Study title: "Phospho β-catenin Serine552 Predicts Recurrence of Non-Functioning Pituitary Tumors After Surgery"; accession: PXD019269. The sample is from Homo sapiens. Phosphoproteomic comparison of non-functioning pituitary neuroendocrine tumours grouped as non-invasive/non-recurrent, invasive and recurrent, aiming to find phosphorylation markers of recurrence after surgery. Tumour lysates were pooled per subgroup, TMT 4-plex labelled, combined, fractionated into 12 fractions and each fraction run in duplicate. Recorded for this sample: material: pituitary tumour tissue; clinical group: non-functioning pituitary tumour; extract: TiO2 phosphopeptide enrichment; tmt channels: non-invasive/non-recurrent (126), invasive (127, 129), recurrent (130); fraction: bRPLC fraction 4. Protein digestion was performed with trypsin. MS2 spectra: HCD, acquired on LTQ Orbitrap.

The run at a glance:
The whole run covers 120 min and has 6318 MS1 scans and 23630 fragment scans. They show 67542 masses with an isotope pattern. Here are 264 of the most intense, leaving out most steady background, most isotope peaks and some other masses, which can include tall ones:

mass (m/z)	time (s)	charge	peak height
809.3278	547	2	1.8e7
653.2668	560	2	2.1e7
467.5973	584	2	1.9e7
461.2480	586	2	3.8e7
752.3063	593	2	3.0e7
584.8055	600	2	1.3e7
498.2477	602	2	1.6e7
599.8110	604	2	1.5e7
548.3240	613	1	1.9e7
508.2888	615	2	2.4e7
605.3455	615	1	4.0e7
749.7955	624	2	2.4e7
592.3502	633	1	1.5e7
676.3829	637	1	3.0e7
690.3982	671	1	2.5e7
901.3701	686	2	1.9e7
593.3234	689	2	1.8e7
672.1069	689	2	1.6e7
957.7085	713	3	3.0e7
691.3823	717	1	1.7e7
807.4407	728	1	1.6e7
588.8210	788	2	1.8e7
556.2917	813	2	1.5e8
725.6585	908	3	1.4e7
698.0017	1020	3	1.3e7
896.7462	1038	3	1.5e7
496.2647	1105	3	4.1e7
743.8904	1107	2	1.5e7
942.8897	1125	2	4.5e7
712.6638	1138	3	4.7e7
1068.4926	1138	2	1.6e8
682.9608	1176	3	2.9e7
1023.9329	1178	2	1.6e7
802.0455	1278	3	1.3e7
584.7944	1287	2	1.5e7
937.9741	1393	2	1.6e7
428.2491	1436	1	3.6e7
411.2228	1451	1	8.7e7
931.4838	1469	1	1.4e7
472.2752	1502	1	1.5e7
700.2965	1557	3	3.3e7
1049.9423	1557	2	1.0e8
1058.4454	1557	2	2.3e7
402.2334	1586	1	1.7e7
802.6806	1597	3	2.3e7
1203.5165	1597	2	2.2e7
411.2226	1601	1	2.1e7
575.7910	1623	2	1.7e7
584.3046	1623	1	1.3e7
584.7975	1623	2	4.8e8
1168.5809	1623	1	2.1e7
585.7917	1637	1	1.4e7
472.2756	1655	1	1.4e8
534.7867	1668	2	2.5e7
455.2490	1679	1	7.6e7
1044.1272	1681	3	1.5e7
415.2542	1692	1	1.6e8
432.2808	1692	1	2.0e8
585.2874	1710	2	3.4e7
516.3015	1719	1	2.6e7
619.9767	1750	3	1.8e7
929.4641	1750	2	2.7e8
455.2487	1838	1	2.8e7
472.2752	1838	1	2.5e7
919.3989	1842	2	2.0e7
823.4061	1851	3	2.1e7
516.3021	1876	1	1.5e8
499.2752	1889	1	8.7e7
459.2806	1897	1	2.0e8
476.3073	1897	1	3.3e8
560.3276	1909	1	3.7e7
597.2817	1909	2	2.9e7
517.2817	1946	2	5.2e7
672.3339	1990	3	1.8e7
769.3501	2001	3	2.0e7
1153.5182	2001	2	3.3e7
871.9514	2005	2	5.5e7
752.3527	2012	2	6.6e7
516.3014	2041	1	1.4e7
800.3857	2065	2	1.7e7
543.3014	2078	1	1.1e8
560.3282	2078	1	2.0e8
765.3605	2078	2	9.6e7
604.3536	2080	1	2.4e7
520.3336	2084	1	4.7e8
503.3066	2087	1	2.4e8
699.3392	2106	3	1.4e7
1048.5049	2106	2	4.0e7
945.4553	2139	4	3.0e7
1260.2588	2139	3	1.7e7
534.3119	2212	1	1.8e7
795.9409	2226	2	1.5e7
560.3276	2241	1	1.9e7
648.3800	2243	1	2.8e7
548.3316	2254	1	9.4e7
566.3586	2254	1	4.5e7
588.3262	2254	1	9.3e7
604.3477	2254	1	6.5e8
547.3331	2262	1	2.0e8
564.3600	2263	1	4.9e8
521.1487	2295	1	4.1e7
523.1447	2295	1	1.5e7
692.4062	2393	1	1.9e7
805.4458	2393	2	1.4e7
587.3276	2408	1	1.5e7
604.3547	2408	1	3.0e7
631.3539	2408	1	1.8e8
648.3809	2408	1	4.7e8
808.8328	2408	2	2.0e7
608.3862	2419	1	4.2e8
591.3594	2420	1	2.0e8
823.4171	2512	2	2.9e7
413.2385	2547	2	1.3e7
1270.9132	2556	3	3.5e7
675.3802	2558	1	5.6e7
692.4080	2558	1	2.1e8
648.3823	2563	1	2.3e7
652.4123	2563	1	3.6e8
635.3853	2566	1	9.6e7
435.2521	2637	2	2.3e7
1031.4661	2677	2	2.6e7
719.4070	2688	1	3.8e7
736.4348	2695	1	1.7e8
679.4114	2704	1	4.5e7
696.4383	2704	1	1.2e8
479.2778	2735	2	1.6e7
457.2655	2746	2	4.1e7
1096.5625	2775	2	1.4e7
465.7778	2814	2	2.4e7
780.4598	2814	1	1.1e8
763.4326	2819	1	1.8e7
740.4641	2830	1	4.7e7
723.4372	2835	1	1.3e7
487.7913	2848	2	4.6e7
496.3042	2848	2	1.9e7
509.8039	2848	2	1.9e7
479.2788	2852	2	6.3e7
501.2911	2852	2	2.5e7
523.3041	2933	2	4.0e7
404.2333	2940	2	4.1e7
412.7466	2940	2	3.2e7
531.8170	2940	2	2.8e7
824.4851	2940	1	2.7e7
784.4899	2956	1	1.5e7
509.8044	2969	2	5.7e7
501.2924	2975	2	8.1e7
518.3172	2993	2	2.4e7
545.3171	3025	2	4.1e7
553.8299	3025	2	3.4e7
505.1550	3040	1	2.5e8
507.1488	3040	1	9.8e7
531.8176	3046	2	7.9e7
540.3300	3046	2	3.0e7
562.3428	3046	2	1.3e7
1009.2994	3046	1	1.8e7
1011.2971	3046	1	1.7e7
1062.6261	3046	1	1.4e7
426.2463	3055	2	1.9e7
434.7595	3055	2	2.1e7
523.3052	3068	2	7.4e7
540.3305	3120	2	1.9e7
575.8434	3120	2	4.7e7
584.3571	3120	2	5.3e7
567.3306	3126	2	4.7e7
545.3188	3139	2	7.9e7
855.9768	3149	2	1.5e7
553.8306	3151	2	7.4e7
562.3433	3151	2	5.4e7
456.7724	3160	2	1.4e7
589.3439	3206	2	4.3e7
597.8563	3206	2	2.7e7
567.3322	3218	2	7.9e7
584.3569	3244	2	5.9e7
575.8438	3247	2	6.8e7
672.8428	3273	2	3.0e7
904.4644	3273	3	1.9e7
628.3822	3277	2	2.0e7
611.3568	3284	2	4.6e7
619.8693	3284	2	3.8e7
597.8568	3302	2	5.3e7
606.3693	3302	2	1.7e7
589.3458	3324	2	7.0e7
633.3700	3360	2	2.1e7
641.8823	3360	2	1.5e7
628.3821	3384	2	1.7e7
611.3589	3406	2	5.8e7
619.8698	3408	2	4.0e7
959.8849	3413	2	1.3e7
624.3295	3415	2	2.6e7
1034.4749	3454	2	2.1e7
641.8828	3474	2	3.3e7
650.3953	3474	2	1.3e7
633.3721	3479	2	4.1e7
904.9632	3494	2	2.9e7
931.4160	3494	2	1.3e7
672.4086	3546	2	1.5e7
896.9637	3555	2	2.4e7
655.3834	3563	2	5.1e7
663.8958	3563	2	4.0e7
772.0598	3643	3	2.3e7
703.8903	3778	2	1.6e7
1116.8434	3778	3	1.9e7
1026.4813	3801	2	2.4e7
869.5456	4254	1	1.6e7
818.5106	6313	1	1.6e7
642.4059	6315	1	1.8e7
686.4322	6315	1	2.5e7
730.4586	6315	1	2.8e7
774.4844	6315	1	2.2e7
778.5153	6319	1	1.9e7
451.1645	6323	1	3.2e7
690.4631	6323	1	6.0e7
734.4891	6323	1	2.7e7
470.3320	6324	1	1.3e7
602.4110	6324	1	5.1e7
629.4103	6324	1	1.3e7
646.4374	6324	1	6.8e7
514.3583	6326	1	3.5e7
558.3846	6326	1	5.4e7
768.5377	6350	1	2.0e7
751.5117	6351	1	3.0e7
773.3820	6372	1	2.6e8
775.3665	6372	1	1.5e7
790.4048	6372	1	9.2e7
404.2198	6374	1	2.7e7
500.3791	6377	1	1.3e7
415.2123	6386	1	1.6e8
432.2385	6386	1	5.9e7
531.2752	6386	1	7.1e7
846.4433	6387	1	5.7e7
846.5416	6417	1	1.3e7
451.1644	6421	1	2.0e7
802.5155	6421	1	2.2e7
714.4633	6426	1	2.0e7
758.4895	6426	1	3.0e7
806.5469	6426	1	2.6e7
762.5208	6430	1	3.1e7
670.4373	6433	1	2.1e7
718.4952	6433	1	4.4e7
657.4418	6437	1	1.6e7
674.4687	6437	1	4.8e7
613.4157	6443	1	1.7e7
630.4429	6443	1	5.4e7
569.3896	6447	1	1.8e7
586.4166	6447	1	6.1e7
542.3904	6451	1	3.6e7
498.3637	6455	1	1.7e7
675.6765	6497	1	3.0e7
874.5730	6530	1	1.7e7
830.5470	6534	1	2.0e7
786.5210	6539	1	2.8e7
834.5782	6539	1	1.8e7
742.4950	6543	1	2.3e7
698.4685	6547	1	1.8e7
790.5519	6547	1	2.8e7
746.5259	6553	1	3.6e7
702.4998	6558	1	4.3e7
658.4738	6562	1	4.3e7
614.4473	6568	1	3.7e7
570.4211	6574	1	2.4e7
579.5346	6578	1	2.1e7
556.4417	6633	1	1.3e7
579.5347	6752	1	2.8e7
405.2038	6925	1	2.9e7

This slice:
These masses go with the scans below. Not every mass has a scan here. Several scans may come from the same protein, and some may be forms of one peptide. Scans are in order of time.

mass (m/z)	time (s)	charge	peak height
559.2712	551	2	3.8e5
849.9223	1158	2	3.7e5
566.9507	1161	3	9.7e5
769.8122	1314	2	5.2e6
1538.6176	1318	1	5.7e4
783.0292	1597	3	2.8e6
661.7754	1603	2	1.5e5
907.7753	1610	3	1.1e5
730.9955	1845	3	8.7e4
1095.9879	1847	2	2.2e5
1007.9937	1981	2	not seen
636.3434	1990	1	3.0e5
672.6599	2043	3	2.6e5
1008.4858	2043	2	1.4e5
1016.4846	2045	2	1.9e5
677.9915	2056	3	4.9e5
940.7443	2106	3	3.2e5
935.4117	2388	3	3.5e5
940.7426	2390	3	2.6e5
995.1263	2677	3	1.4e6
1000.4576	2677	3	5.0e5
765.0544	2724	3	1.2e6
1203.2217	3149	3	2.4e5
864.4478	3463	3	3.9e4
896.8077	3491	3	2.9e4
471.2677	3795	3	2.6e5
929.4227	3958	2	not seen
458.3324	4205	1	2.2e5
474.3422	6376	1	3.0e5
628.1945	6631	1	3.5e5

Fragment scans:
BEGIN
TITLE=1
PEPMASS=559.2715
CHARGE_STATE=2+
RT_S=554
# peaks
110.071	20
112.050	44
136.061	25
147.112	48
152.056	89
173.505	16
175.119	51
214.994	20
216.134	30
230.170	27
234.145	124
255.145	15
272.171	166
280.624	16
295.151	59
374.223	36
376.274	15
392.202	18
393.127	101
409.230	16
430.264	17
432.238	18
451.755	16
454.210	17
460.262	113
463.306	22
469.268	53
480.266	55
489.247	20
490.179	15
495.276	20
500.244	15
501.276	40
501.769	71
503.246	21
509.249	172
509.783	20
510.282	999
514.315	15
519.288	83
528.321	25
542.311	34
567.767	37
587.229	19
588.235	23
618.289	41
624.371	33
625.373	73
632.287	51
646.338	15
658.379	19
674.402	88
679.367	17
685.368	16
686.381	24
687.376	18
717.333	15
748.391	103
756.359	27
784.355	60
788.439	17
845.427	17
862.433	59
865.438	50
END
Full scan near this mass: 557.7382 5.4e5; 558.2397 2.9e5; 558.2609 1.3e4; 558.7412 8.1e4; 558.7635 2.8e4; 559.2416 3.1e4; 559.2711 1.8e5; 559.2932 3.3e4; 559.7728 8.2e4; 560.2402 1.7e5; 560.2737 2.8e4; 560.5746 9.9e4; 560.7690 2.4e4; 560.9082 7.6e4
Best match: (tmt)-GSPAHS(ph)PR
How sure: 99%
Other contenders: none found
Source protein: Transducin-like enhancer protein 4 (TLE4, Q04727)
Fragment matches:
* 110.071 = H immonium
* 175.119 = y1
* 230.170 = whole tag
* 255.145 = y2-NH3
* 272.171 = y2
* 374.223 = b2
* 510.282 = p-H3PO4++
* 514.315 = a4
* 542.311 = b4
* 646.338 = y6-H3PO4
* 679.367 = b5
* 748.391 = b6-H3PO4

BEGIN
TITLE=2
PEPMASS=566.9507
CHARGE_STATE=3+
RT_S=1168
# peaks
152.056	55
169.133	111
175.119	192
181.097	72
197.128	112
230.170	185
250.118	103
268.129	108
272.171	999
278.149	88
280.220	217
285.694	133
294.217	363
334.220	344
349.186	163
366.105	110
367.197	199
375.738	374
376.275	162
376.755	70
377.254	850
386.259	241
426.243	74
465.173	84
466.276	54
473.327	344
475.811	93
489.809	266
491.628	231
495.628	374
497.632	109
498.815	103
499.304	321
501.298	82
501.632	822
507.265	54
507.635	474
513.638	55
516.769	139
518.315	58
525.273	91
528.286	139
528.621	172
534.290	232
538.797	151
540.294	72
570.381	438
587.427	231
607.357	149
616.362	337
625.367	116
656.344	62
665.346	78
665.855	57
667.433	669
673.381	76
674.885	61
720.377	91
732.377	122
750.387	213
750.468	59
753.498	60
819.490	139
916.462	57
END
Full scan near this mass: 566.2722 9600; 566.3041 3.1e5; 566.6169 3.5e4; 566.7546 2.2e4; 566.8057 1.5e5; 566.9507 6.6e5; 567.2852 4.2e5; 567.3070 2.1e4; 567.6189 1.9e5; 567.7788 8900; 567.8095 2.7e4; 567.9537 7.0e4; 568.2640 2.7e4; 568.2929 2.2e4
Best match: (tmt)-K(tmt)PS(ph)PQPSS(ph)PR
How sure: 85%
Other contenders: (tmt)-K(tmt)PS(ph)PQPS(ph)SPR (15%)
The fragments leave the site open.
Source protein: Cyclin-K (CCNK, O75909)
Fragment matches, taking the likeliest candidate:
* 175.119 = y1
* 230.170 = whole tag
* 272.171 = y2
* 294.217 = b1++
* 377.254 = b3-H3PO4++
* 426.243 = b3++
* 489.809 = b5-H3PO4++
* 525.273 = y5-H3PO4
* 534.290 = p-H3PO4+++
* 538.797 = b5++
* 587.427 = b1
* 665.346 = b8-H3PO4++
* 750.387 = y7-H3PO4
* 753.498 = b3-H3PO4

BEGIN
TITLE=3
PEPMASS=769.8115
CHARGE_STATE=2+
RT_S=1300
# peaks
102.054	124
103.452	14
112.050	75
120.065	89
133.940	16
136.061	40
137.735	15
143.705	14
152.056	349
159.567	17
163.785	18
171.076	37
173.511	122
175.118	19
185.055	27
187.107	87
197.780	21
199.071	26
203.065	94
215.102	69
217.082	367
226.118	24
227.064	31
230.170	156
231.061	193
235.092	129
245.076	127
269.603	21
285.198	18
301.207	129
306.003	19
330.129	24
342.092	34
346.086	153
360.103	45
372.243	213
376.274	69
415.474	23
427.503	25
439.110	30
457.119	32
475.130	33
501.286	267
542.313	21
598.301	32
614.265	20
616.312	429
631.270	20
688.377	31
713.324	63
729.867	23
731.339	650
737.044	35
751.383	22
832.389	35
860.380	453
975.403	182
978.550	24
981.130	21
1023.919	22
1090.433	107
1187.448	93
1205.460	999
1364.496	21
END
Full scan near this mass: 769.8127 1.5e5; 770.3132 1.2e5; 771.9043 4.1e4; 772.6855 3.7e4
Best match: (tmt)-AAEDDEDDDVDT
How sure: 99%
Other contenders: none found
Source protein: Prothymosin alpha (PTMA, P06454)
Fragment matches:
* 102.054 = y1-H2O
* 120.065 = y1
* 187.107 = DV-CO internal
* 203.065 = DD-CO internal
* 215.102 = DV internal
* 217.082 = y2-H2O
* 227.064 = ED-H2O internal
* 230.170 = whole tag
* 231.061 = DD internal
* 235.092 = y2
* 245.076 = ED internal
* 301.207 = b1
* 330.129 = DDV internal
* 342.092 = EDD-H2O internal
* 346.086 = DDD internal
* 360.103 = EDD internal
* 372.243 = b2
* 475.130 = DDED internal
* 501.286 = b3
* 598.301 = b4-H2O
* 616.312 = b4
* 713.324 = b5-H2O
* 731.339 = b5
* 832.389 = a6
* 860.380 = b6
* 975.403 = b7
* 1090.433 = b8
* 1187.448 = b9-H2O
* 1205.460 = b9

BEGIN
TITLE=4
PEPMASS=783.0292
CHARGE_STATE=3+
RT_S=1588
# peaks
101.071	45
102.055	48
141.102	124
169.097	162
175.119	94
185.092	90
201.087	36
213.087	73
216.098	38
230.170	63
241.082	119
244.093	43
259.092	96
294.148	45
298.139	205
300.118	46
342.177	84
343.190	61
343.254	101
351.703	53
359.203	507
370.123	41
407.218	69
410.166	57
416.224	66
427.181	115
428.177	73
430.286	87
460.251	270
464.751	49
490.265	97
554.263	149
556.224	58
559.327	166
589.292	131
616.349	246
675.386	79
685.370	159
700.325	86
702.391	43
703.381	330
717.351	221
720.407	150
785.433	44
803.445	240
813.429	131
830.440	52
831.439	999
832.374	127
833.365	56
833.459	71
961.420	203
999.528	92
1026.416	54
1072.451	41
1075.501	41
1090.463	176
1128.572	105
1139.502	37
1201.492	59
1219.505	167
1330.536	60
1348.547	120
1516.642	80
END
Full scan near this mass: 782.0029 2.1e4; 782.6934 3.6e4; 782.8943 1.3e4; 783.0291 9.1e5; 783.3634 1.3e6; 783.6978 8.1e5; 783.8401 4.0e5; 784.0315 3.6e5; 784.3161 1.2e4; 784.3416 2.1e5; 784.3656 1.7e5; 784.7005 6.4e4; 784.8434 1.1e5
Best match: (tmt)-LSEGSQPAEEEEDQETPSR
How sure: 99%
Other contenders: none found
Source protein: Apoptotic chromatin condensation inducer in the nucleus (ACIN1, Q9UKV3)
Fragment matches:
* 101.071 = Q immonium
* 102.055 = E immonium
* 141.102 = PA-CO internal
* 169.097 = PA internal
* 175.119 = y1
* 185.092 = PS internal
* 201.087 = AE internal
* 216.098 = SQ internal
* 230.170 = whole tag
* 241.082 = EE-H2O internal
* 244.093 = DQ internal
* 259.092 = EE internal
* 298.139 = PAE internal
* 342.177 = y3-NH3
* 343.254 = b1
* 359.203 = y3
* 427.181 = PAEE internal
* 430.286 = b2
* 460.251 = y4
* 556.224 = PAEEE internal
* 559.327 = b3
* 589.292 = y5
* 616.349 = b4
* 675.386 = a5
* 685.370 = b5-H2O
* 700.325 = y6-NH3
* 703.381 = b5
* 717.351 = y6
* 803.445 = a6
* 813.429 = b6-H2O
* 831.439 = b6
* 832.374 = y7
* 961.420 = y8
* 999.528 = b8
* 1072.451 = y9-H2O
* 1090.463 = y9
* 1128.572 = b9
* 1201.492 = y10-H2O
* 1219.505 = y10
* 1330.536 = y11-H2O
* 1348.547 = y11
* 1516.642 = y13

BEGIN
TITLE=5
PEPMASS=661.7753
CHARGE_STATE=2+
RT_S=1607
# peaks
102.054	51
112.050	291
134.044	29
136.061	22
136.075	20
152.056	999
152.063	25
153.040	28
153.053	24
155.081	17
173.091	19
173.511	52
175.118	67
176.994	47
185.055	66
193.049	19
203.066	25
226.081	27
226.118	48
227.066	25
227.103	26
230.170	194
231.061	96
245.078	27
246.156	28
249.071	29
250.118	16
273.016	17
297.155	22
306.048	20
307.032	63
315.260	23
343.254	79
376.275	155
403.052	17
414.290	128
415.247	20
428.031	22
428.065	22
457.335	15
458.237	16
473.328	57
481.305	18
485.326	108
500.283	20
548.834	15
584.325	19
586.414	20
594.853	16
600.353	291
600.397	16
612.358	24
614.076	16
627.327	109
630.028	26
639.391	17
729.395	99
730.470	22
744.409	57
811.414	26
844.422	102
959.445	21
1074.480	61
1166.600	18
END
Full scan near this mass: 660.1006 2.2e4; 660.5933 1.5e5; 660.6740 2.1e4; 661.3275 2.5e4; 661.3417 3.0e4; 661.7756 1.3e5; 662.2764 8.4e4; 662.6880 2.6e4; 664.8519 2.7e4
Best match: (tmt)-LAADEDDDDD
How sure: 99%
Other contenders: none found
Source protein: Nucleophosmin (NPM1, P06748)
Fragment matches:
* 102.054 = E immonium
* 134.044 = y1
* 230.170 = whole tag
* 231.061 = y2-H2O
* 249.071 = y2
* 315.260 = a1
* 343.254 = b1
* 414.290 = b2
* 457.335 = a3
* 485.326 = b3
* 600.353 = b4
* 729.395 = b5
* 844.422 = b6
* 959.445 = b7
* 1074.480 = b8

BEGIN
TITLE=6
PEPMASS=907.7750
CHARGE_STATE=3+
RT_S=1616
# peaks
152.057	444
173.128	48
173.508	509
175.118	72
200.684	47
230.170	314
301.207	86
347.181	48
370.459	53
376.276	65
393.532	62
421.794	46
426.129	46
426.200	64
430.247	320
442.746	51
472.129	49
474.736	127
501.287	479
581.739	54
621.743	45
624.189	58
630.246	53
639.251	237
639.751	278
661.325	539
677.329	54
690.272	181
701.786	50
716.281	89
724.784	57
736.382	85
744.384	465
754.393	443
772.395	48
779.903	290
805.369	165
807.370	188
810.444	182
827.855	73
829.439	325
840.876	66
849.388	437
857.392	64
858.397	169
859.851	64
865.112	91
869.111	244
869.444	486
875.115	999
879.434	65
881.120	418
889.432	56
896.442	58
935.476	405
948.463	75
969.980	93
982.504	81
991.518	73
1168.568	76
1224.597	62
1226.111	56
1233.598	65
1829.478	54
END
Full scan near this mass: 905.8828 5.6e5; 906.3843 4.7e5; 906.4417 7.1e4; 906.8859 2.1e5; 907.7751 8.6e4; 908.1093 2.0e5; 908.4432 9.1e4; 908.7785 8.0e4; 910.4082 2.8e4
Best match: (tmt)-AEAPSS(ph)PDVAPAGK(tmt)EDSPSASGR
How sure: 80%
Other contenders: (tmt)-AEAPS(ph)SPDVAPAGK(tmt)EDSPSASGR (10%)
The fragments leave the site open.
Source protein: PHD and RING finger domain-containing protein 1 (PHRF1, Q9P1Y6)
Fragment matches, taking the likeliest candidate:
* 175.118 = y1
* 230.170 = whole tag
* 301.207 = b1
* 430.247 = b2
* 501.287 = b3
* 661.325 = y7
* 744.384 = y13++
* 754.393 = b6-H3PO4
* 779.903 = y14++
* 829.439 = y15++
* 875.115 = p-H3PO4+++
* 935.476 = y17++
* 969.980 = y18-H3PO4++

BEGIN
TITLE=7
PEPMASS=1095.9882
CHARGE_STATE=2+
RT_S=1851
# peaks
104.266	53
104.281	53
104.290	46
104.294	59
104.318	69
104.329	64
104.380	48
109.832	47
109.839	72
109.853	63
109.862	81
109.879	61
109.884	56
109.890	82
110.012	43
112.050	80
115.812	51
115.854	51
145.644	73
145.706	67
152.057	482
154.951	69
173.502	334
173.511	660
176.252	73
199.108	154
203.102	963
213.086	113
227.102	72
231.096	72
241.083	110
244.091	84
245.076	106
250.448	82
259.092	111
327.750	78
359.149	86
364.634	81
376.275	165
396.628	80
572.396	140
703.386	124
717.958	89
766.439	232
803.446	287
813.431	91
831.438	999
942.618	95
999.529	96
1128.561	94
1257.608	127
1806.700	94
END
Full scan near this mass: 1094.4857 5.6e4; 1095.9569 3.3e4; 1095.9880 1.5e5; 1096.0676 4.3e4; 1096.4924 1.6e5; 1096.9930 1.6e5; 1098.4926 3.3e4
Compared with scan 4, this peptide measures about 156.10 Da lighter. The peaks in common include that scan's b5, b6, b8 and b9. Moved by the same mass: that scan's y3 to 203.102 (y2 here).
Best match: (tmt)-LSEGSQPAEEEEDQETPS
How sure: 85%
Other contenders: none found
Source protein: Apoptotic chromatin condensation inducer in the nucleus (ACIN1, Q9UKV3)
Fragment matches:
* 203.102 = y2
* 703.386 = b5
* 803.446 = a6
* 813.431 = b6-H2O
* 831.438 = b6
* 999.529 = b8
* 1128.561 = b9
* 1257.608 = b10

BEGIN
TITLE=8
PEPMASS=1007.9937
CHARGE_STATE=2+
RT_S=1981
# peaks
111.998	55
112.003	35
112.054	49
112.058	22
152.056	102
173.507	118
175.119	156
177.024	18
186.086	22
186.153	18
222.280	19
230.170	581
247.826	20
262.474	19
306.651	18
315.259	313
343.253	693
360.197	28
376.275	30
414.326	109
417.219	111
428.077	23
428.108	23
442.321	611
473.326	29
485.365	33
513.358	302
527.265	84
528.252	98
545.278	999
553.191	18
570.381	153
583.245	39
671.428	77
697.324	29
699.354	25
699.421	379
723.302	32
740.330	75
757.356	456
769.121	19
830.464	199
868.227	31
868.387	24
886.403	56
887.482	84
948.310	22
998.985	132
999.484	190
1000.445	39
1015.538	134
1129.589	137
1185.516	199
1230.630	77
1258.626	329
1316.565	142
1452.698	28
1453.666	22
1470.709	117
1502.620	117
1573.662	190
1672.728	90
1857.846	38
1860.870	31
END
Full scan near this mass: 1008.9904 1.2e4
Best match: (tmt)-LVAGEMGQNEPDQGGQR
How sure: 99%
Other contenders: none found
Source protein: 3-hydroxyacyl-CoA dehydrogenase type-2 (HSD17B10, Q99714)
Fragment matches:
* 175.119 = y1
* 186.086 = GQ internal
* 230.170 = whole tag
* 315.259 = a1
* 343.253 = b1
* 360.197 = y3
* 414.326 = a2
* 417.219 = y4
* 442.321 = b2
* 485.365 = a3
* 513.358 = b3
* 528.252 = y5-NH3
* 545.278 = y5
* 570.381 = b4
* 583.245 = PDQGGQ internal
* 671.428 = a5
* 699.421 = b5
* 723.302 = y13++
* 740.330 = y7-NH3
* 757.356 = y7
* 830.464 = b6
* 868.387 = y8-H2O
* 886.403 = y8
* 887.482 = b7
* 998.985 = p-H2O++
* 999.484 = p-NH3++
* 1000.445 = y9
* 1015.538 = b8
* 1129.589 = b9
* 1185.516 = y11
* 1230.630 = a10
* 1258.626 = b10
* 1316.565 = y12
* 1452.698 = b12-H2O
* 1453.666 = b12-NH3
* 1470.709 = b12
* 1502.620 = y14
* 1573.662 = y15
* 1672.728 = y16

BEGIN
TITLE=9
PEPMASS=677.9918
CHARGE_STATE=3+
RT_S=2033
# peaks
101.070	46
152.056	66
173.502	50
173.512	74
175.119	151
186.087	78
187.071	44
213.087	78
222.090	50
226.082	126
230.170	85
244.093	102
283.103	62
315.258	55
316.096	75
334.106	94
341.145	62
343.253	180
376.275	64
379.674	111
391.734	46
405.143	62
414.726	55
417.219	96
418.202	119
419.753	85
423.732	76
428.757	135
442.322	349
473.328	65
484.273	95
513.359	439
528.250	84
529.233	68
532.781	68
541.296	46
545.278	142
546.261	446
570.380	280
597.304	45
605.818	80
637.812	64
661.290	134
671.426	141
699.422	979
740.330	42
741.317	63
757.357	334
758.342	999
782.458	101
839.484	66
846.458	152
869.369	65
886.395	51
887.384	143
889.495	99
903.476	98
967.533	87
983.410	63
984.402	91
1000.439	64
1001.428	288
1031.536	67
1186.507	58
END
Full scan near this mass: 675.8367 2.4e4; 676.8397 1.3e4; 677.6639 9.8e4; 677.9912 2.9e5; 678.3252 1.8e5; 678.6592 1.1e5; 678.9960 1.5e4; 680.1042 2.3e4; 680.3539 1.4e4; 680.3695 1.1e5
Relative to scan 8, the neutral mass is about 16.98 Da heavier. Recurring here: scan 8's b1, b2, b3, b4, b5 and y1.
Best match: (tmt)-LVAGEM(ox)GQNEPDQGGQ(deam)R
How sure: 65%
Other contenders: (tmt)-LVAGEM(ox)GQNEPDQ(deam)GGQR (30%)
The fragments leave the site open.
Source protein: 3-hydroxyacyl-CoA dehydrogenase type-2 (HSD17B10, Q99714)
Fragment matches, taking the likeliest candidate:
* 101.070 = Q immonium
* 175.119 = y1
* 186.087 = GQ internal
* 187.071 = GE internal
* 213.087 = PD internal
* 226.082 = NE-H2O internal
* 230.170 = whole tag
* 244.093 = NE internal
* 315.258 = a1
* 316.096 = GEM(ox)-H2O internal
* 334.106 = GEM(ox) internal
* 341.145 = NEP internal
* 343.253 = b1
* 379.674 = y7++
* 405.143 = AGEM(ox) internal
* 418.202 = y4
* 442.322 = b2
* 513.359 = b3
* 529.233 = y5-NH3
* 546.261 = y5
* 570.380 = b4
* 661.290 = y6
* 671.426 = a5
* 699.422 = b5
* 740.330 = y7-H2O
* 741.317 = y7-NH3
* 758.342 = y7
* 782.458 = b6-CH4SO
* 839.484 = b7-CH4SO
* 846.458 = b6
* 869.369 = y8-H2O
* 887.384 = y8
* 903.476 = b7
* 967.533 = b8-CH4SO
* 983.410 = y9-H2O
* 984.402 = y9-NH3
* 1001.428 = y9
* 1031.536 = b8
* 1186.507 = y11

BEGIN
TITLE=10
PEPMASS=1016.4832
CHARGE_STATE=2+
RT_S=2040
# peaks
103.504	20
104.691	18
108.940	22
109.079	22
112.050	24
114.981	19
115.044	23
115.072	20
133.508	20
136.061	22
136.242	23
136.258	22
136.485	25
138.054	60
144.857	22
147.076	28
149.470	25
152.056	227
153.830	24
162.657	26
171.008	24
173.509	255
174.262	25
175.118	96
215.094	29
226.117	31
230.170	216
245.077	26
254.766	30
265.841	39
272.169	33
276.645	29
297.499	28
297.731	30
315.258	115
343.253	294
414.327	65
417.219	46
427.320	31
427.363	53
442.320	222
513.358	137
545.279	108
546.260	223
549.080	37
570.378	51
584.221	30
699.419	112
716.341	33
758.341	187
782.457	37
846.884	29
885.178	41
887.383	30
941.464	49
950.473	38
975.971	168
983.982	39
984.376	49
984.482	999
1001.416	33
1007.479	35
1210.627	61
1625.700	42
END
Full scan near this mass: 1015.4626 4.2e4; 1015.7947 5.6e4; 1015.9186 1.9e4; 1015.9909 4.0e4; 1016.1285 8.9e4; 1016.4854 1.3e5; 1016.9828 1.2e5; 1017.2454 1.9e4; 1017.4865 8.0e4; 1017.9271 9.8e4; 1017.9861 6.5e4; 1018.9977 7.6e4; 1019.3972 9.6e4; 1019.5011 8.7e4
Against scan 8, the neutral mass is about 16.98 Da heavier. Shared peaks include that scan's b1, b2, b3, b4, b5, y1 and y4.
Best match: (tmt)-LVAGEM(ox)GQNEPDQ(deam)GGQR
How sure: 95%
Other contenders: none found
Source protein: 3-hydroxyacyl-CoA dehydrogenase type-2 (HSD17B10, Q99714)
Fragment matches:
* 175.118 = y1
* 230.170 = whole tag
* 315.258 = a1
* 343.253 = b1
* 414.327 = a2
* 417.219 = y4
* 442.320 = b2
* 513.358 = b3
* 546.260 = y5
* 570.378 = b4
* 699.419 = b5
* 758.341 = y7
* 782.457 = b6-CH4SO
* 887.383 = y8
* 984.482 = p-CH4SO++
* 1001.416 = y9
* 1007.479 = p-H2O++
* 1210.627 = b10-CH4SO
* 1625.700 = y16-CH4SO

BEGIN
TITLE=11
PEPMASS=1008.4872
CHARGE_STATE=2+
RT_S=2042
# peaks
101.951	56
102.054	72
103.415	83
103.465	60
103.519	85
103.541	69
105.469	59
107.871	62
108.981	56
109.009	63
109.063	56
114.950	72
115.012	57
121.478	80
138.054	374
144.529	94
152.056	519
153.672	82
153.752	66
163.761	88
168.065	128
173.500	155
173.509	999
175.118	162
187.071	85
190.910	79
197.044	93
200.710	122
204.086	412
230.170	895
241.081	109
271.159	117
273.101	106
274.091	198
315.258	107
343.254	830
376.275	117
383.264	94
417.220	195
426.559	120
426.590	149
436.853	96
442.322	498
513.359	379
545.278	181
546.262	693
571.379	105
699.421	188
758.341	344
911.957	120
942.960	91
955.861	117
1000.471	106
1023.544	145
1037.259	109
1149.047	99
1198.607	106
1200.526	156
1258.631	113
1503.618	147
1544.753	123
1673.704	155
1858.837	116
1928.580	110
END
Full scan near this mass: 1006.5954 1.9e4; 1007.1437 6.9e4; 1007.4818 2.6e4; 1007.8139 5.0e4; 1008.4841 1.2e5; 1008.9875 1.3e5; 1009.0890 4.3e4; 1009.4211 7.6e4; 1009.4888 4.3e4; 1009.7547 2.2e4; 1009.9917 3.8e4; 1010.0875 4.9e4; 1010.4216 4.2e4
Against scan 8, the neutral mass is about 0.99 Da heavier. Recurring here: that scan's b1, b2, b3, b5, b10, y1 and y4. Shifted by that mass: that scan's y5 to 546.262, y7 to 758.341, y14 to 1503.618, y16 to 1673.704.
Best match: (tmt)-LVAGEMGQNEPDQ(deam)GGQR
How sure: 95%
Other contenders: none found
Source protein: 3-hydroxyacyl-CoA dehydrogenase type-2 (HSD17B10, Q99714)
Fragment matches:
* 102.054 = E immonium
* 175.118 = y1
* 230.170 = whole tag
* 315.258 = a1
* 343.254 = b1
* 417.220 = y4
* 442.322 = b2
* 513.359 = b3
* 546.262 = y5
* 699.421 = b5
* 758.341 = y7
* 1258.631 = b10
* 1503.618 = y14
* 1673.704 = y16

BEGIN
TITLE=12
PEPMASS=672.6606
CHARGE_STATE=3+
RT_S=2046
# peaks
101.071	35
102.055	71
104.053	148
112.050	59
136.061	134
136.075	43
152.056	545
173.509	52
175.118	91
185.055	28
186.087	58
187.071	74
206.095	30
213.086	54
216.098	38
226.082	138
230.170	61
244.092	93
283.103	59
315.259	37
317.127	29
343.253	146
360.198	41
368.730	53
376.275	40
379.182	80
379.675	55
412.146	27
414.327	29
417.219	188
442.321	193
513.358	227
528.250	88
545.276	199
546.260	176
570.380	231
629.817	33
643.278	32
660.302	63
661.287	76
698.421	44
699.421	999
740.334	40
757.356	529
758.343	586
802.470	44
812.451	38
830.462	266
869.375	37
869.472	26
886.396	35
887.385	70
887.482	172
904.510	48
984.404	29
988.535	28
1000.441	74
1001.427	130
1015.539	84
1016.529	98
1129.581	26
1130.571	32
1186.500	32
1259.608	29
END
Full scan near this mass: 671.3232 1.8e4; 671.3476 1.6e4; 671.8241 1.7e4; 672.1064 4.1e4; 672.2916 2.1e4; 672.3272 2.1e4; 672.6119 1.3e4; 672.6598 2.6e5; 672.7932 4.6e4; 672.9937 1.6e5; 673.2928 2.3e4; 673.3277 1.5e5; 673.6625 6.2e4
Best match: (tmt)-LVAGEMGQNEPDQ(deam)GGQR
How sure: 45%
Other contenders: (tmt)-LVAGEMGQN(deam)EPDQGGQR (40%)
The fragments leave the site open.
Source protein: 3-hydroxyacyl-CoA dehydrogenase type-2 (HSD17B10, Q99714)
Fragment matches, taking the likeliest candidate:
* 101.071 = Q immonium
* 102.055 = E immonium
* 104.053 = M immonium
* 175.118 = y1
* 186.087 = GQ internal
* 187.071 = GE internal
* 213.086 = PD internal
* 216.098 = NE-CO internal
* 226.082 = NE-H2O internal
* 230.170 = whole tag
* 244.092 = NE internal
* 315.259 = a1
* 317.127 = MGQ internal
* 343.253 = b1
* 360.198 = y3
* 379.675 = y7++
* 414.327 = a2
* 417.219 = y4
* 442.321 = b2
* 513.358 = b3
* 546.260 = y5
* 570.380 = b4
* 643.278 = y6-H2O
* 661.287 = y6
* 699.421 = b5
* 740.334 = y7-H2O
* 758.343 = y7
* 802.470 = a6
* 812.451 = b6-H2O
* 830.462 = b6
* 869.375 = y8-H2O
* 869.472 = b7-H2O
* 887.385 = y8
* 887.482 = b7
* 984.404 = y9-NH3
* 1001.427 = y9
* 1015.539 = b8
* 1129.581 = b9
* 1186.500 = y11

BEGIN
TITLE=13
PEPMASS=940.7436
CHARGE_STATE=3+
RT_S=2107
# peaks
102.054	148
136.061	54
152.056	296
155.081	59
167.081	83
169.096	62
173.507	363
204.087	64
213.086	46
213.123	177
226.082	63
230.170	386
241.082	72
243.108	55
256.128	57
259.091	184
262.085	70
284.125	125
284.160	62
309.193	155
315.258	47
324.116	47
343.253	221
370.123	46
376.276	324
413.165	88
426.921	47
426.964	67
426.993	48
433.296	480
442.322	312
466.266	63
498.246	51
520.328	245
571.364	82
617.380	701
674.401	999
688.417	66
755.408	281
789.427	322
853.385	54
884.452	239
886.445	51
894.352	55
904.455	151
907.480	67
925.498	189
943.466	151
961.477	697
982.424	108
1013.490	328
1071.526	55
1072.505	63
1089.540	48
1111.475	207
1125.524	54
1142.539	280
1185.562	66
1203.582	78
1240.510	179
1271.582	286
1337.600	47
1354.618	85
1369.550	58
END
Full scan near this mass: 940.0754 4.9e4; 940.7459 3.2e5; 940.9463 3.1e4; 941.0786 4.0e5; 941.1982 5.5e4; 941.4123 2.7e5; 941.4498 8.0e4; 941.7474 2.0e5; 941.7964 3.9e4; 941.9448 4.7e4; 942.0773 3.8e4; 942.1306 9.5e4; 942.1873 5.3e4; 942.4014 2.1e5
Best match: (tmt)-IVES(ph)DEEEETM(ox)NQGDDGPSGK(tmt)
How sure: 99%
Other contenders: none found
Source protein: Protein unc-79 homolog (UNC79, Q9P2D8)
Fragment matches:
* 102.054 = E immonium
* 155.081 = GP internal
* 230.170 = whole tag
* 241.082 = EE-H2O internal
* 243.108 = NQ internal
* 259.091 = EE internal
* 262.085 = M(ox)N internal
* 309.193 = y4++
* 315.258 = a1
* 343.253 = b1
* 376.276 = y1
* 433.296 = y2
* 442.322 = b2
* 520.328 = y3
* 571.364 = b3
* 617.380 = y4
* 674.401 = y5
* 755.408 = b5-H3PO4
* 789.427 = y6
* 853.385 = b5
* 884.452 = b6-H3PO4
* 886.445 = y7-H2O
* 904.455 = y7
* 943.466 = y8-H2O
* 961.477 = y8
* 982.424 = b6
* 1013.490 = b7-H3PO4
* 1071.526 = y9-H2O
* 1072.505 = y9-NH3
* 1089.540 = y9
* 1111.475 = b7
* 1142.539 = b8-H3PO4
* 1185.562 = y10-H2O
* 1203.582 = y10
* 1240.510 = b8
* 1271.582 = b9-H3PO4
* 1369.550 = b9

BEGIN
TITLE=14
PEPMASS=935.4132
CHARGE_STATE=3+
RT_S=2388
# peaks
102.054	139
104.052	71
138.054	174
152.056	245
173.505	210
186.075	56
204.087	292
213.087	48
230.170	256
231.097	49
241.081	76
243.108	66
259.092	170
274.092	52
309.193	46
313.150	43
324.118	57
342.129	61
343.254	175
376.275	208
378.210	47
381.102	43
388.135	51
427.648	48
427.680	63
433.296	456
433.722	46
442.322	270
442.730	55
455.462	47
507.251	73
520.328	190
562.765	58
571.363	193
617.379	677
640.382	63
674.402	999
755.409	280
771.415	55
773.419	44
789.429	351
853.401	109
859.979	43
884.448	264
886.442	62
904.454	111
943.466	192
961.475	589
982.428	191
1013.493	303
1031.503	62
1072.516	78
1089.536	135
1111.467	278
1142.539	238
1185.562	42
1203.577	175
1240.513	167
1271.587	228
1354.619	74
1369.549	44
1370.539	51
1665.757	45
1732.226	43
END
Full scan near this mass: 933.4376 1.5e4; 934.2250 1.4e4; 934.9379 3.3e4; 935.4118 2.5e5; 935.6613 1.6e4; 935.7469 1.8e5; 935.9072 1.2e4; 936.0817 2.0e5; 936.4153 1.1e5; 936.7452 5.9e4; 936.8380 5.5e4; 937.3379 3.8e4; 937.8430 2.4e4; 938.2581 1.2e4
Against scan 13, this peptide measures about 15.99 Da lighter. Shared peaks include that scan's y4, y4++, y5, y6, y7, y8, y9 and y10.
Best match: (tmt)-IVES(ph)DEEEETMNQGDDGPSGK(tmt)
How sure: 99%
Other contenders: none found
Source protein: Protein unc-79 homolog (UNC79, Q9P2D8)
Fragment matches:
* 102.054 = E immonium
* 104.052 = M immonium
* 213.087 = ET-H2O internal
* 230.170 = whole tag
* 231.097 = ET internal
* 241.081 = EE-H2O internal
* 243.108 = NQ internal
* 259.092 = EE internal
* 309.193 = y4++
* 343.254 = b1
* 376.275 = y1
* 388.135 = EEE internal
* 433.296 = y2
* 442.322 = b2
* 520.328 = y3
* 571.363 = b3
* 617.379 = y4
* 640.382 = b4-H3PO4
* 674.402 = y5
* 755.409 = b5-H3PO4
* 771.415 = y6-H2O
* 789.429 = y6
* 884.448 = b6-H3PO4
* 886.442 = y7-H2O
* 904.454 = y7
* 943.466 = y8-H2O
* 961.475 = y8
* 982.428 = b6
* 1013.493 = b7-H3PO4
* 1072.516 = y9-NH3
* 1089.536 = y9
* 1111.467 = b7
* 1142.539 = b8-H3PO4
* 1185.562 = y10-H2O
* 1203.577 = y10
* 1240.513 = b8
* 1271.587 = b9-H3PO4
* 1369.549 = b9

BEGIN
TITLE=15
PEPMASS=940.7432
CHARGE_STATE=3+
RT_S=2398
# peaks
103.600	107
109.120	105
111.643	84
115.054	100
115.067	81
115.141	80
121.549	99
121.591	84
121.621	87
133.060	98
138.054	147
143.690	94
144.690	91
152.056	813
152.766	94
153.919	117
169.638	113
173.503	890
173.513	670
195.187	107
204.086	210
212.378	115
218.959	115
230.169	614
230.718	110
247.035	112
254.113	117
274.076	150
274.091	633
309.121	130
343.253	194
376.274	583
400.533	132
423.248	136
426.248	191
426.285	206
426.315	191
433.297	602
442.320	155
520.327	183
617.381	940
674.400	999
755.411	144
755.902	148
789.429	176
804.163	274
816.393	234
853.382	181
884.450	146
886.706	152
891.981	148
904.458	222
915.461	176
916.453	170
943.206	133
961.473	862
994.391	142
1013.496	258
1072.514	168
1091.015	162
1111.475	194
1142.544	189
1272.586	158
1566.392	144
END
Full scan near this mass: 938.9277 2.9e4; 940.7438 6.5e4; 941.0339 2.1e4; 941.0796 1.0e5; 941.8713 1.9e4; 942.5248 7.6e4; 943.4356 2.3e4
Same precursor as scan 13, but 5 min later. The peaks in common include that scan's y1, y2, y3, y4, y5, y6, y7 and y8.
Best match: (tmt)-IVES(ph)DEEEETM(ox)NQGDDGPSGK(tmt)
How sure: 99%
Other contenders: none found
Source protein: Protein unc-79 homolog (UNC79, Q9P2D8)
Fragment matches:
* 230.169 = whole tag
* 343.253 = b1
* 376.274 = y1
* 433.297 = y2
* 442.320 = b2
* 520.327 = y3
* 617.381 = y4
* 674.400 = y5
* 755.411 = b5-H3PO4
* 789.429 = y6
* 853.382 = b5
* 884.450 = b6-H3PO4
* 904.458 = y7
* 961.473 = y8
* 1013.496 = b7-H3PO4
* 1072.514 = y9-NH3
* 1111.475 = b7
* 1142.544 = b8-H3PO4

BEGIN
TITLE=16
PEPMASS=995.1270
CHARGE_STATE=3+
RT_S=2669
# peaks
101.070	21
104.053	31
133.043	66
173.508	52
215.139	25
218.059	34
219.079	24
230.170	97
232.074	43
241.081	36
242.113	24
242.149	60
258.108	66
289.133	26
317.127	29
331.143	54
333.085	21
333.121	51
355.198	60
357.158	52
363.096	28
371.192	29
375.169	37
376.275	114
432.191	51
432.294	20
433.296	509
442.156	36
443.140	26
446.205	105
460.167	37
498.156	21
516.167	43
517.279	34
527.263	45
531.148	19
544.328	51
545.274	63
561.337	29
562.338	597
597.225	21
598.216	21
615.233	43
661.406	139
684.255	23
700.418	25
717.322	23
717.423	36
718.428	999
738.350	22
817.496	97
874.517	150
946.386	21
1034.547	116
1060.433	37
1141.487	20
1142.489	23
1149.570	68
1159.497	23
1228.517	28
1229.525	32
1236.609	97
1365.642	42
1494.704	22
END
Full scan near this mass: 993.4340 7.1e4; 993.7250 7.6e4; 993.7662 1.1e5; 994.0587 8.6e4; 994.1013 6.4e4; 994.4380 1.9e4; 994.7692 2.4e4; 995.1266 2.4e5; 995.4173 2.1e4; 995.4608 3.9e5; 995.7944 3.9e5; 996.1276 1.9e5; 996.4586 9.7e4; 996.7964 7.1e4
Best match: LTC(cam)AVGDGGNDVSMIQESDC(cam)GVGVEGK(tmt)
How sure: 99%
Other contenders: none found
Source protein: Probable phospholipid-transporting ATPase IIA (ATP9A, O75110)
Fragment matches:
* 101.070 = Q immonium
* 104.053 = M immonium
* 133.043 = C(cam) immonium
* 215.139 = b2
* 218.059 = C(cam)G internal
* 219.079 = SM internal
* 230.170 = whole tag
* 232.074 = C(cam)A internal
* 242.149 = IQ internal
* 258.108 = QE internal
* 317.127 = C(cam)GV internal
* 331.143 = C(cam)AV internal
* 333.085 = DC(cam)G internal
* 333.121 = TC(cam)A internal
* 357.158 = b3-H2O
* 363.096 = SDC(cam) internal
* 371.192 = IQE internal
* 375.169 = b3
* 376.275 = y1
* 432.191 = TC(cam)AV internal
* 433.296 = y2
* 446.205 = b4
* 460.167 = QESD internal
* 517.279 = a5
* 527.263 = b5-H2O
* 544.328 = y3-H2O
* 545.274 = b5
* 562.338 = y3
* 661.406 = y4
* 700.418 = y5-H2O
* 717.322 = b7
* 718.428 = y5
* 738.350 = y12-H2O++
* 817.496 = y6
* 874.517 = y7
* 1034.547 = y8
* 1060.433 = b11
* 1141.487 = b12-H2O
* 1142.489 = b12-H2O 13C
* 1149.570 = y9
* 1159.497 = b12
* 1228.517 = b13-H2O
* 1229.525 = b13-H2O 13C
* 1236.609 = y10
* 1365.642 = y11

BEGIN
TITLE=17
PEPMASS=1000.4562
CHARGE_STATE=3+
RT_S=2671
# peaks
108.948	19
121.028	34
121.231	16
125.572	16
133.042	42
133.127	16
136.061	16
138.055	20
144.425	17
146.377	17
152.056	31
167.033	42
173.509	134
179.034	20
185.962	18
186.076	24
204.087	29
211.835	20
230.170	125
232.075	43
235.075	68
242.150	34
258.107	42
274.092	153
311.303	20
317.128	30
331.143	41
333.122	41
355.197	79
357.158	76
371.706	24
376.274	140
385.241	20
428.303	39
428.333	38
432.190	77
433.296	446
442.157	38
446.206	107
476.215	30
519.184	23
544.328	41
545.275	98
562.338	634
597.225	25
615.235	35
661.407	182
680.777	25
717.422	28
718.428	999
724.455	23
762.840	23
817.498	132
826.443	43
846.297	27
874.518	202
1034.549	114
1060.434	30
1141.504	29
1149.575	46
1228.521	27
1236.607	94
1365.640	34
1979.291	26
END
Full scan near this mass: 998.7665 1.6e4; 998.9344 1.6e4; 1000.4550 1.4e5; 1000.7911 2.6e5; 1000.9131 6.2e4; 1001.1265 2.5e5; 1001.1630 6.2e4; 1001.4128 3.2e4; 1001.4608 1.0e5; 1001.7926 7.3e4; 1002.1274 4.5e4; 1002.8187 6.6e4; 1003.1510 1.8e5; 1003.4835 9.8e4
Relative to scan 16, this peptide measures about 15.99 Da heavier. The peaks in common include scan 16's y4, y5, y6, y7, y8, y9, y10 and y11.
Best match: LTC(cam)AVGDGGNDVSM(ox)IQESDC(cam)GVGVEGK(tmt)
How sure: 99%
Other contenders: none found
Source protein: Probable phospholipid-transporting ATPase IIA (ATP9A, O75110)
Fragment matches:
* 133.042 = C(cam) immonium
* 230.170 = whole tag
* 232.075 = C(cam)A internal
* 235.075 = SM(ox) internal
* 242.150 = IQ internal
* 258.107 = QE internal
* 317.128 = C(cam)GV internal
* 331.143 = C(cam)AV internal
* 333.122 = TC(cam)A internal
* 357.158 = b3-H2O
* 376.274 = y1
* 432.190 = TC(cam)AV internal
* 433.296 = y2
* 446.206 = b4
* 476.215 = SM(ox)IQ internal
* 544.328 = y3-H2O
* 545.275 = b5
* 562.338 = y3
* 661.407 = y4
* 718.428 = y5
* 817.498 = y6
* 874.518 = y7
* 1034.549 = y8
* 1060.434 = b11
* 1149.575 = y9
* 1228.521 = b13-H2O
* 1236.607 = y10
* 1365.640 = y11

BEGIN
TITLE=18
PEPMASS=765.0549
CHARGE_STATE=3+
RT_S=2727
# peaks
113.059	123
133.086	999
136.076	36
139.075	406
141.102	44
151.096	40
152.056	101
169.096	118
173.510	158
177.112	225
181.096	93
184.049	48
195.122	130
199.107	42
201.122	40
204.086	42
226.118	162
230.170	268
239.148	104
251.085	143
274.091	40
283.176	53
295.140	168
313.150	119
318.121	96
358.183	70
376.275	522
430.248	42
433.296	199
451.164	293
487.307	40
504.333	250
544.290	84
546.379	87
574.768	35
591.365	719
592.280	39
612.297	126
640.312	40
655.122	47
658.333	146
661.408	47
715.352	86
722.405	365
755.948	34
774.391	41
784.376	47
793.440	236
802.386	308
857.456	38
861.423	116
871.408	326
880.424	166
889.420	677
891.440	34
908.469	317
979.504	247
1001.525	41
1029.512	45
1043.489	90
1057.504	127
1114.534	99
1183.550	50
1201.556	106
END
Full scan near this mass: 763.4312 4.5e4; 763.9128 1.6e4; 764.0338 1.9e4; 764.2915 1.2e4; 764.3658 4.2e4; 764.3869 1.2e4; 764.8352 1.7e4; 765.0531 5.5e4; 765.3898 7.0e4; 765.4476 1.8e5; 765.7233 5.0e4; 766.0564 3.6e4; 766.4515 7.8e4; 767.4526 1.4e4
Best match: (tmt)-EANNGSSPAGSLADAMSQK(tmt)
How sure: 99%
Other contenders: none found
Source protein: Signal transducer and activator of transcription 5B (STAT5B, P51692)
Fragment matches:
* 141.102 = PA-CO internal
* 169.096 = PA internal
* 201.122 = SL internal
* 226.118 = PAG internal
* 230.170 = whole tag
* 313.150 = SPAG internal
* 376.275 = y1
* 430.248 = b2
* 487.307 = y2-NH3
* 504.333 = y2
* 544.290 = b3
* 591.365 = y3
* 658.333 = b4
* 715.352 = b5
* 722.405 = y4
* 774.391 = a6
* 784.376 = b6-H2O
* 793.440 = y5
* 802.386 = b6
* 861.423 = a7
* 871.408 = b7-H2O
* 889.420 = b7
* 891.440 = y6-NH3
* 908.469 = y6
* 979.504 = y7
* 1029.512 = a9
* 1057.504 = b9
* 1114.534 = b10
* 1183.550 = b11-H2O
* 1201.556 = b11

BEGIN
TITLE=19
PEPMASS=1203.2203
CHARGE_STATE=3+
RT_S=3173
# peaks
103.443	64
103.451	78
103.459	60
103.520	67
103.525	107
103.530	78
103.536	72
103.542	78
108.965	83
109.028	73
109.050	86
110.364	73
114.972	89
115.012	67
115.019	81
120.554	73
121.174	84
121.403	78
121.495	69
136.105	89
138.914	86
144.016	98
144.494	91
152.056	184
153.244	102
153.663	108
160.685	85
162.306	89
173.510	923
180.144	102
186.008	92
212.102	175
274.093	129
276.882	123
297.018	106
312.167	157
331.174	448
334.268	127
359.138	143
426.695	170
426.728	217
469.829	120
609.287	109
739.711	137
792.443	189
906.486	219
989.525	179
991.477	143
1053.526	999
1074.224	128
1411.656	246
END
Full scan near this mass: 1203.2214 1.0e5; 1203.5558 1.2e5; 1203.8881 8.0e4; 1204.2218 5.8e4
Best match: unassigned

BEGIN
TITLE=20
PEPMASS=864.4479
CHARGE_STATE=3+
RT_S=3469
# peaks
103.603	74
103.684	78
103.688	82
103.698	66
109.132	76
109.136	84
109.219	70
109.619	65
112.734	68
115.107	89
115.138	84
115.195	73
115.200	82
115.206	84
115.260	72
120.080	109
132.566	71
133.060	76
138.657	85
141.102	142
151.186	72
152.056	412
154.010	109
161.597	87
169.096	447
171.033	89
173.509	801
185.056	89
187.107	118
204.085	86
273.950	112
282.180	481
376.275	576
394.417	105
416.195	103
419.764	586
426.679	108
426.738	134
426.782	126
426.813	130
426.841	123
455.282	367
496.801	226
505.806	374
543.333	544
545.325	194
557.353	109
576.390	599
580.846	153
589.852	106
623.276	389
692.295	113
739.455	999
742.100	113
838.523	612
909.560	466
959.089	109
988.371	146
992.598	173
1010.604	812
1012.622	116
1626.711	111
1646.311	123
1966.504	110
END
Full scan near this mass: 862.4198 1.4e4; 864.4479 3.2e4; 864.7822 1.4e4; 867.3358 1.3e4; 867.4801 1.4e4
Best match: (tmt)-LAEPVVATPALVAAAPTS(ph)PDHSPA
How sure: 85%
Other contenders: none found
Source protein: Voltage-dependent calcium channel beta subunit-associated regulatory protein (CBARP, Q8N350)
Fragment matches:
* 169.096 = y2-H2O
* 187.107 = y2
* 282.180 = PAL internal
* 543.333 = b3
* 623.276 = y6
* 692.295 = y7-H3PO4
* 739.455 = b5
* 838.523 = b6
* 909.560 = b7
* 988.371 = y9
* 992.598 = b8-H2O
* 1010.604 = b8

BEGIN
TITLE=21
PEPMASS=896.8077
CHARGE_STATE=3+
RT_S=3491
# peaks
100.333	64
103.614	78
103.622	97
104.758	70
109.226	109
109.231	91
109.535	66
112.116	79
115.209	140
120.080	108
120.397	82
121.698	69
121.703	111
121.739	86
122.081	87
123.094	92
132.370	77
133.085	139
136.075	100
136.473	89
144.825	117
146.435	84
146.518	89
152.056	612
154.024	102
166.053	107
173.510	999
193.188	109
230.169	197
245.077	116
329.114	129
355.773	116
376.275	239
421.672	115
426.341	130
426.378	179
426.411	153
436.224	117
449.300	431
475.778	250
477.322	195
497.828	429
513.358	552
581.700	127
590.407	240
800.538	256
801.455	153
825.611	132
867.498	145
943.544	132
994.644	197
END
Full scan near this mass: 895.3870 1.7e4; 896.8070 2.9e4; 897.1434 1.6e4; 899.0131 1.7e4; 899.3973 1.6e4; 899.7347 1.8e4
Best match: (tmt)-VALPEQT(ph)ASEEETPPPLLTK(tmt)
How sure: 75%
Other contenders: (tmt)-VALPEQTAS(ph)EEETPPPLLTK(tmt) (10%); (tmt)-VALPEQTASEEET(ph)PPPLLTK(tmt) (5%)
The fragments leave the site open.
Source protein: Apoptotic chromatin condensation inducer in the nucleus (ACIN1, Q9UKV3)
Fragment matches, taking the likeliest candidate:
* 230.169 = whole tag
* 376.275 = y1
* 449.300 = y6++
* 477.322 = y2
* 497.828 = y7++
* 513.358 = b3
* 590.407 = y3
* 800.538 = y5
* 994.644 = y7

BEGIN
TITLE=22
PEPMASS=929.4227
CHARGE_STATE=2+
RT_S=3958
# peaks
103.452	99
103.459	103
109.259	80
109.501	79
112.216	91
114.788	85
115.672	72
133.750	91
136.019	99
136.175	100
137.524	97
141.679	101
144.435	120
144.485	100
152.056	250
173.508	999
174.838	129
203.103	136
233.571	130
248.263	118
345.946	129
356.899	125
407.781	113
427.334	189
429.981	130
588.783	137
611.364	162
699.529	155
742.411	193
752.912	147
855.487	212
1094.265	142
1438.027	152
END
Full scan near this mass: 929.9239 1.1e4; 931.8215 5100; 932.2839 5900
Best match: (tmt)-GIPNMLLS(ph)EEETES
How sure: 40%
Other contenders: (tmt)-GIPNMLLSEEET(ph)ES (10%); (tmt)-GIPNMLLSEEETES(ph) (5%)
The fragments leave the site open.
Source protein: Multifunctional methyltransferase subunit TRM112-like protein (TRMT112, Q9UI30), if the peptide is right
Fragment matches, taking the likeliest candidate:
* 611.364 = b4
* 742.411 = b5
* 855.487 = b6

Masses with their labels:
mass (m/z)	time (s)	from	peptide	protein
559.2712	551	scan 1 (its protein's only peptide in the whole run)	(tmt)-GSPAHS(ph)PR	TLE4 (rests on one peptide)
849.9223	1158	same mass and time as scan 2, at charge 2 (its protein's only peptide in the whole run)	(tmt)-K(tmt)PS(ph)PQPSS(ph)PR (site uncertain)	CCNK (rests on one peptide)
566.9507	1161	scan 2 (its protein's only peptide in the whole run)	(tmt)-K(tmt)PS(ph)PQPSS(ph)PR (site uncertain)	CCNK (rests on one peptide)
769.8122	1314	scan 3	(tmt)-AAEDDEDDDVDT	PTMA
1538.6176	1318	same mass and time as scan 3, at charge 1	(tmt)-AAEDDEDDDVDT	PTMA
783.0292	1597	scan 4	(tmt)-LSEGSQPAEEEEDQETPSR	ACIN1
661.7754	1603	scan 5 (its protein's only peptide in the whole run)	(tmt)-LAADEDDDDD	NPM1 (rests on one peptide)
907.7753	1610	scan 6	(tmt)-AEAPSS(ph)PDVAPAGK(tmt)EDSPSASGR (site uncertain)	PHRF1
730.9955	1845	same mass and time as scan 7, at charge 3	(tmt)-LSEGSQPAEEEEDQETPS	ACIN1
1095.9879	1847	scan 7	(tmt)-LSEGSQPAEEEEDQETPS	ACIN1
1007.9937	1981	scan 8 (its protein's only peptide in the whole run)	(tmt)-LVAGEMGQNEPDQGGQR	HSD17B10 (rests on one peptide)
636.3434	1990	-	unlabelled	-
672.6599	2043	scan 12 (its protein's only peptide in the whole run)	(tmt)-LVAGEMGQNEPDQ(deam)GGQR (site uncertain)	HSD17B10 (rests on one peptide)
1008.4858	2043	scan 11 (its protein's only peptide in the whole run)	(tmt)-LVAGEMGQNEPDQ(deam)GGQR	HSD17B10 (rests on one peptide)
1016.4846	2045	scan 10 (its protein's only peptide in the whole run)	(tmt)-LVAGEM(ox)GQNEPDQ(deam)GGQR	HSD17B10 (rests on one peptide)
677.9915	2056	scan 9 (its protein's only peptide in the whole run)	(tmt)-LVAGEM(ox)GQNEPDQGGQ(deam)R (site uncertain)	HSD17B10 (rests on one peptide)
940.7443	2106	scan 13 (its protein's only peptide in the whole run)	(tmt)-IVES(ph)DEEEETM(ox)NQGDDGPSGK(tmt)	UNC79 (rests on one peptide)
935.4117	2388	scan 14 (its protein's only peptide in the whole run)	(tmt)-IVES(ph)DEEEETMNQGDDGPSGK(tmt)	UNC79 (rests on one peptide)
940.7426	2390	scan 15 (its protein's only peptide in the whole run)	(tmt)-IVES(ph)DEEEETM(ox)NQGDDGPSGK(tmt)	UNC79 (rests on one peptide)
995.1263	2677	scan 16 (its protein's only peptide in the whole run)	LTC(cam)AVGDGGNDVSMIQESDC(cam)GVGVEGK(tmt)	ATP9A (rests on one peptide)
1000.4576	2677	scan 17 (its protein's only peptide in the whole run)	LTC(cam)AVGDGGNDVSM(ox)IQESDC(cam)GVGVEGK(tmt)	ATP9A (rests on one peptide)
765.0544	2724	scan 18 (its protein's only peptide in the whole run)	(tmt)-EANNGSSPAGSLADAMSQK(tmt)	STAT5B (rests on one peptide)
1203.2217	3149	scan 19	unlabelled	-
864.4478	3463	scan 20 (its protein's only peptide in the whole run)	(tmt)-LAEPVVATPALVAAAPTS(ph)PDHSPA	CBARP (rests on one peptide)
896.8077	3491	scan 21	(tmt)-VALPEQT(ph)ASEEETPPPLLTK(tmt) (site uncertain)	ACIN1
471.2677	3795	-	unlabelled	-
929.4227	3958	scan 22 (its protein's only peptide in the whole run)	(tmt)-GIPNMLLS(ph)EEETES (only a guess)	TRMT112, if the peptide is right (rests on one peptide)
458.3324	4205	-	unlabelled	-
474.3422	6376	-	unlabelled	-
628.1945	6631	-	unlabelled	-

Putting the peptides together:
- Scans 4, 7 and 21: 3 peptides of Apoptotic chromatin condensation inducer in the nucleus (ACIN1, Q9UKV3). These scans cover residues 239-257 and 402-421 of its 1341 residues.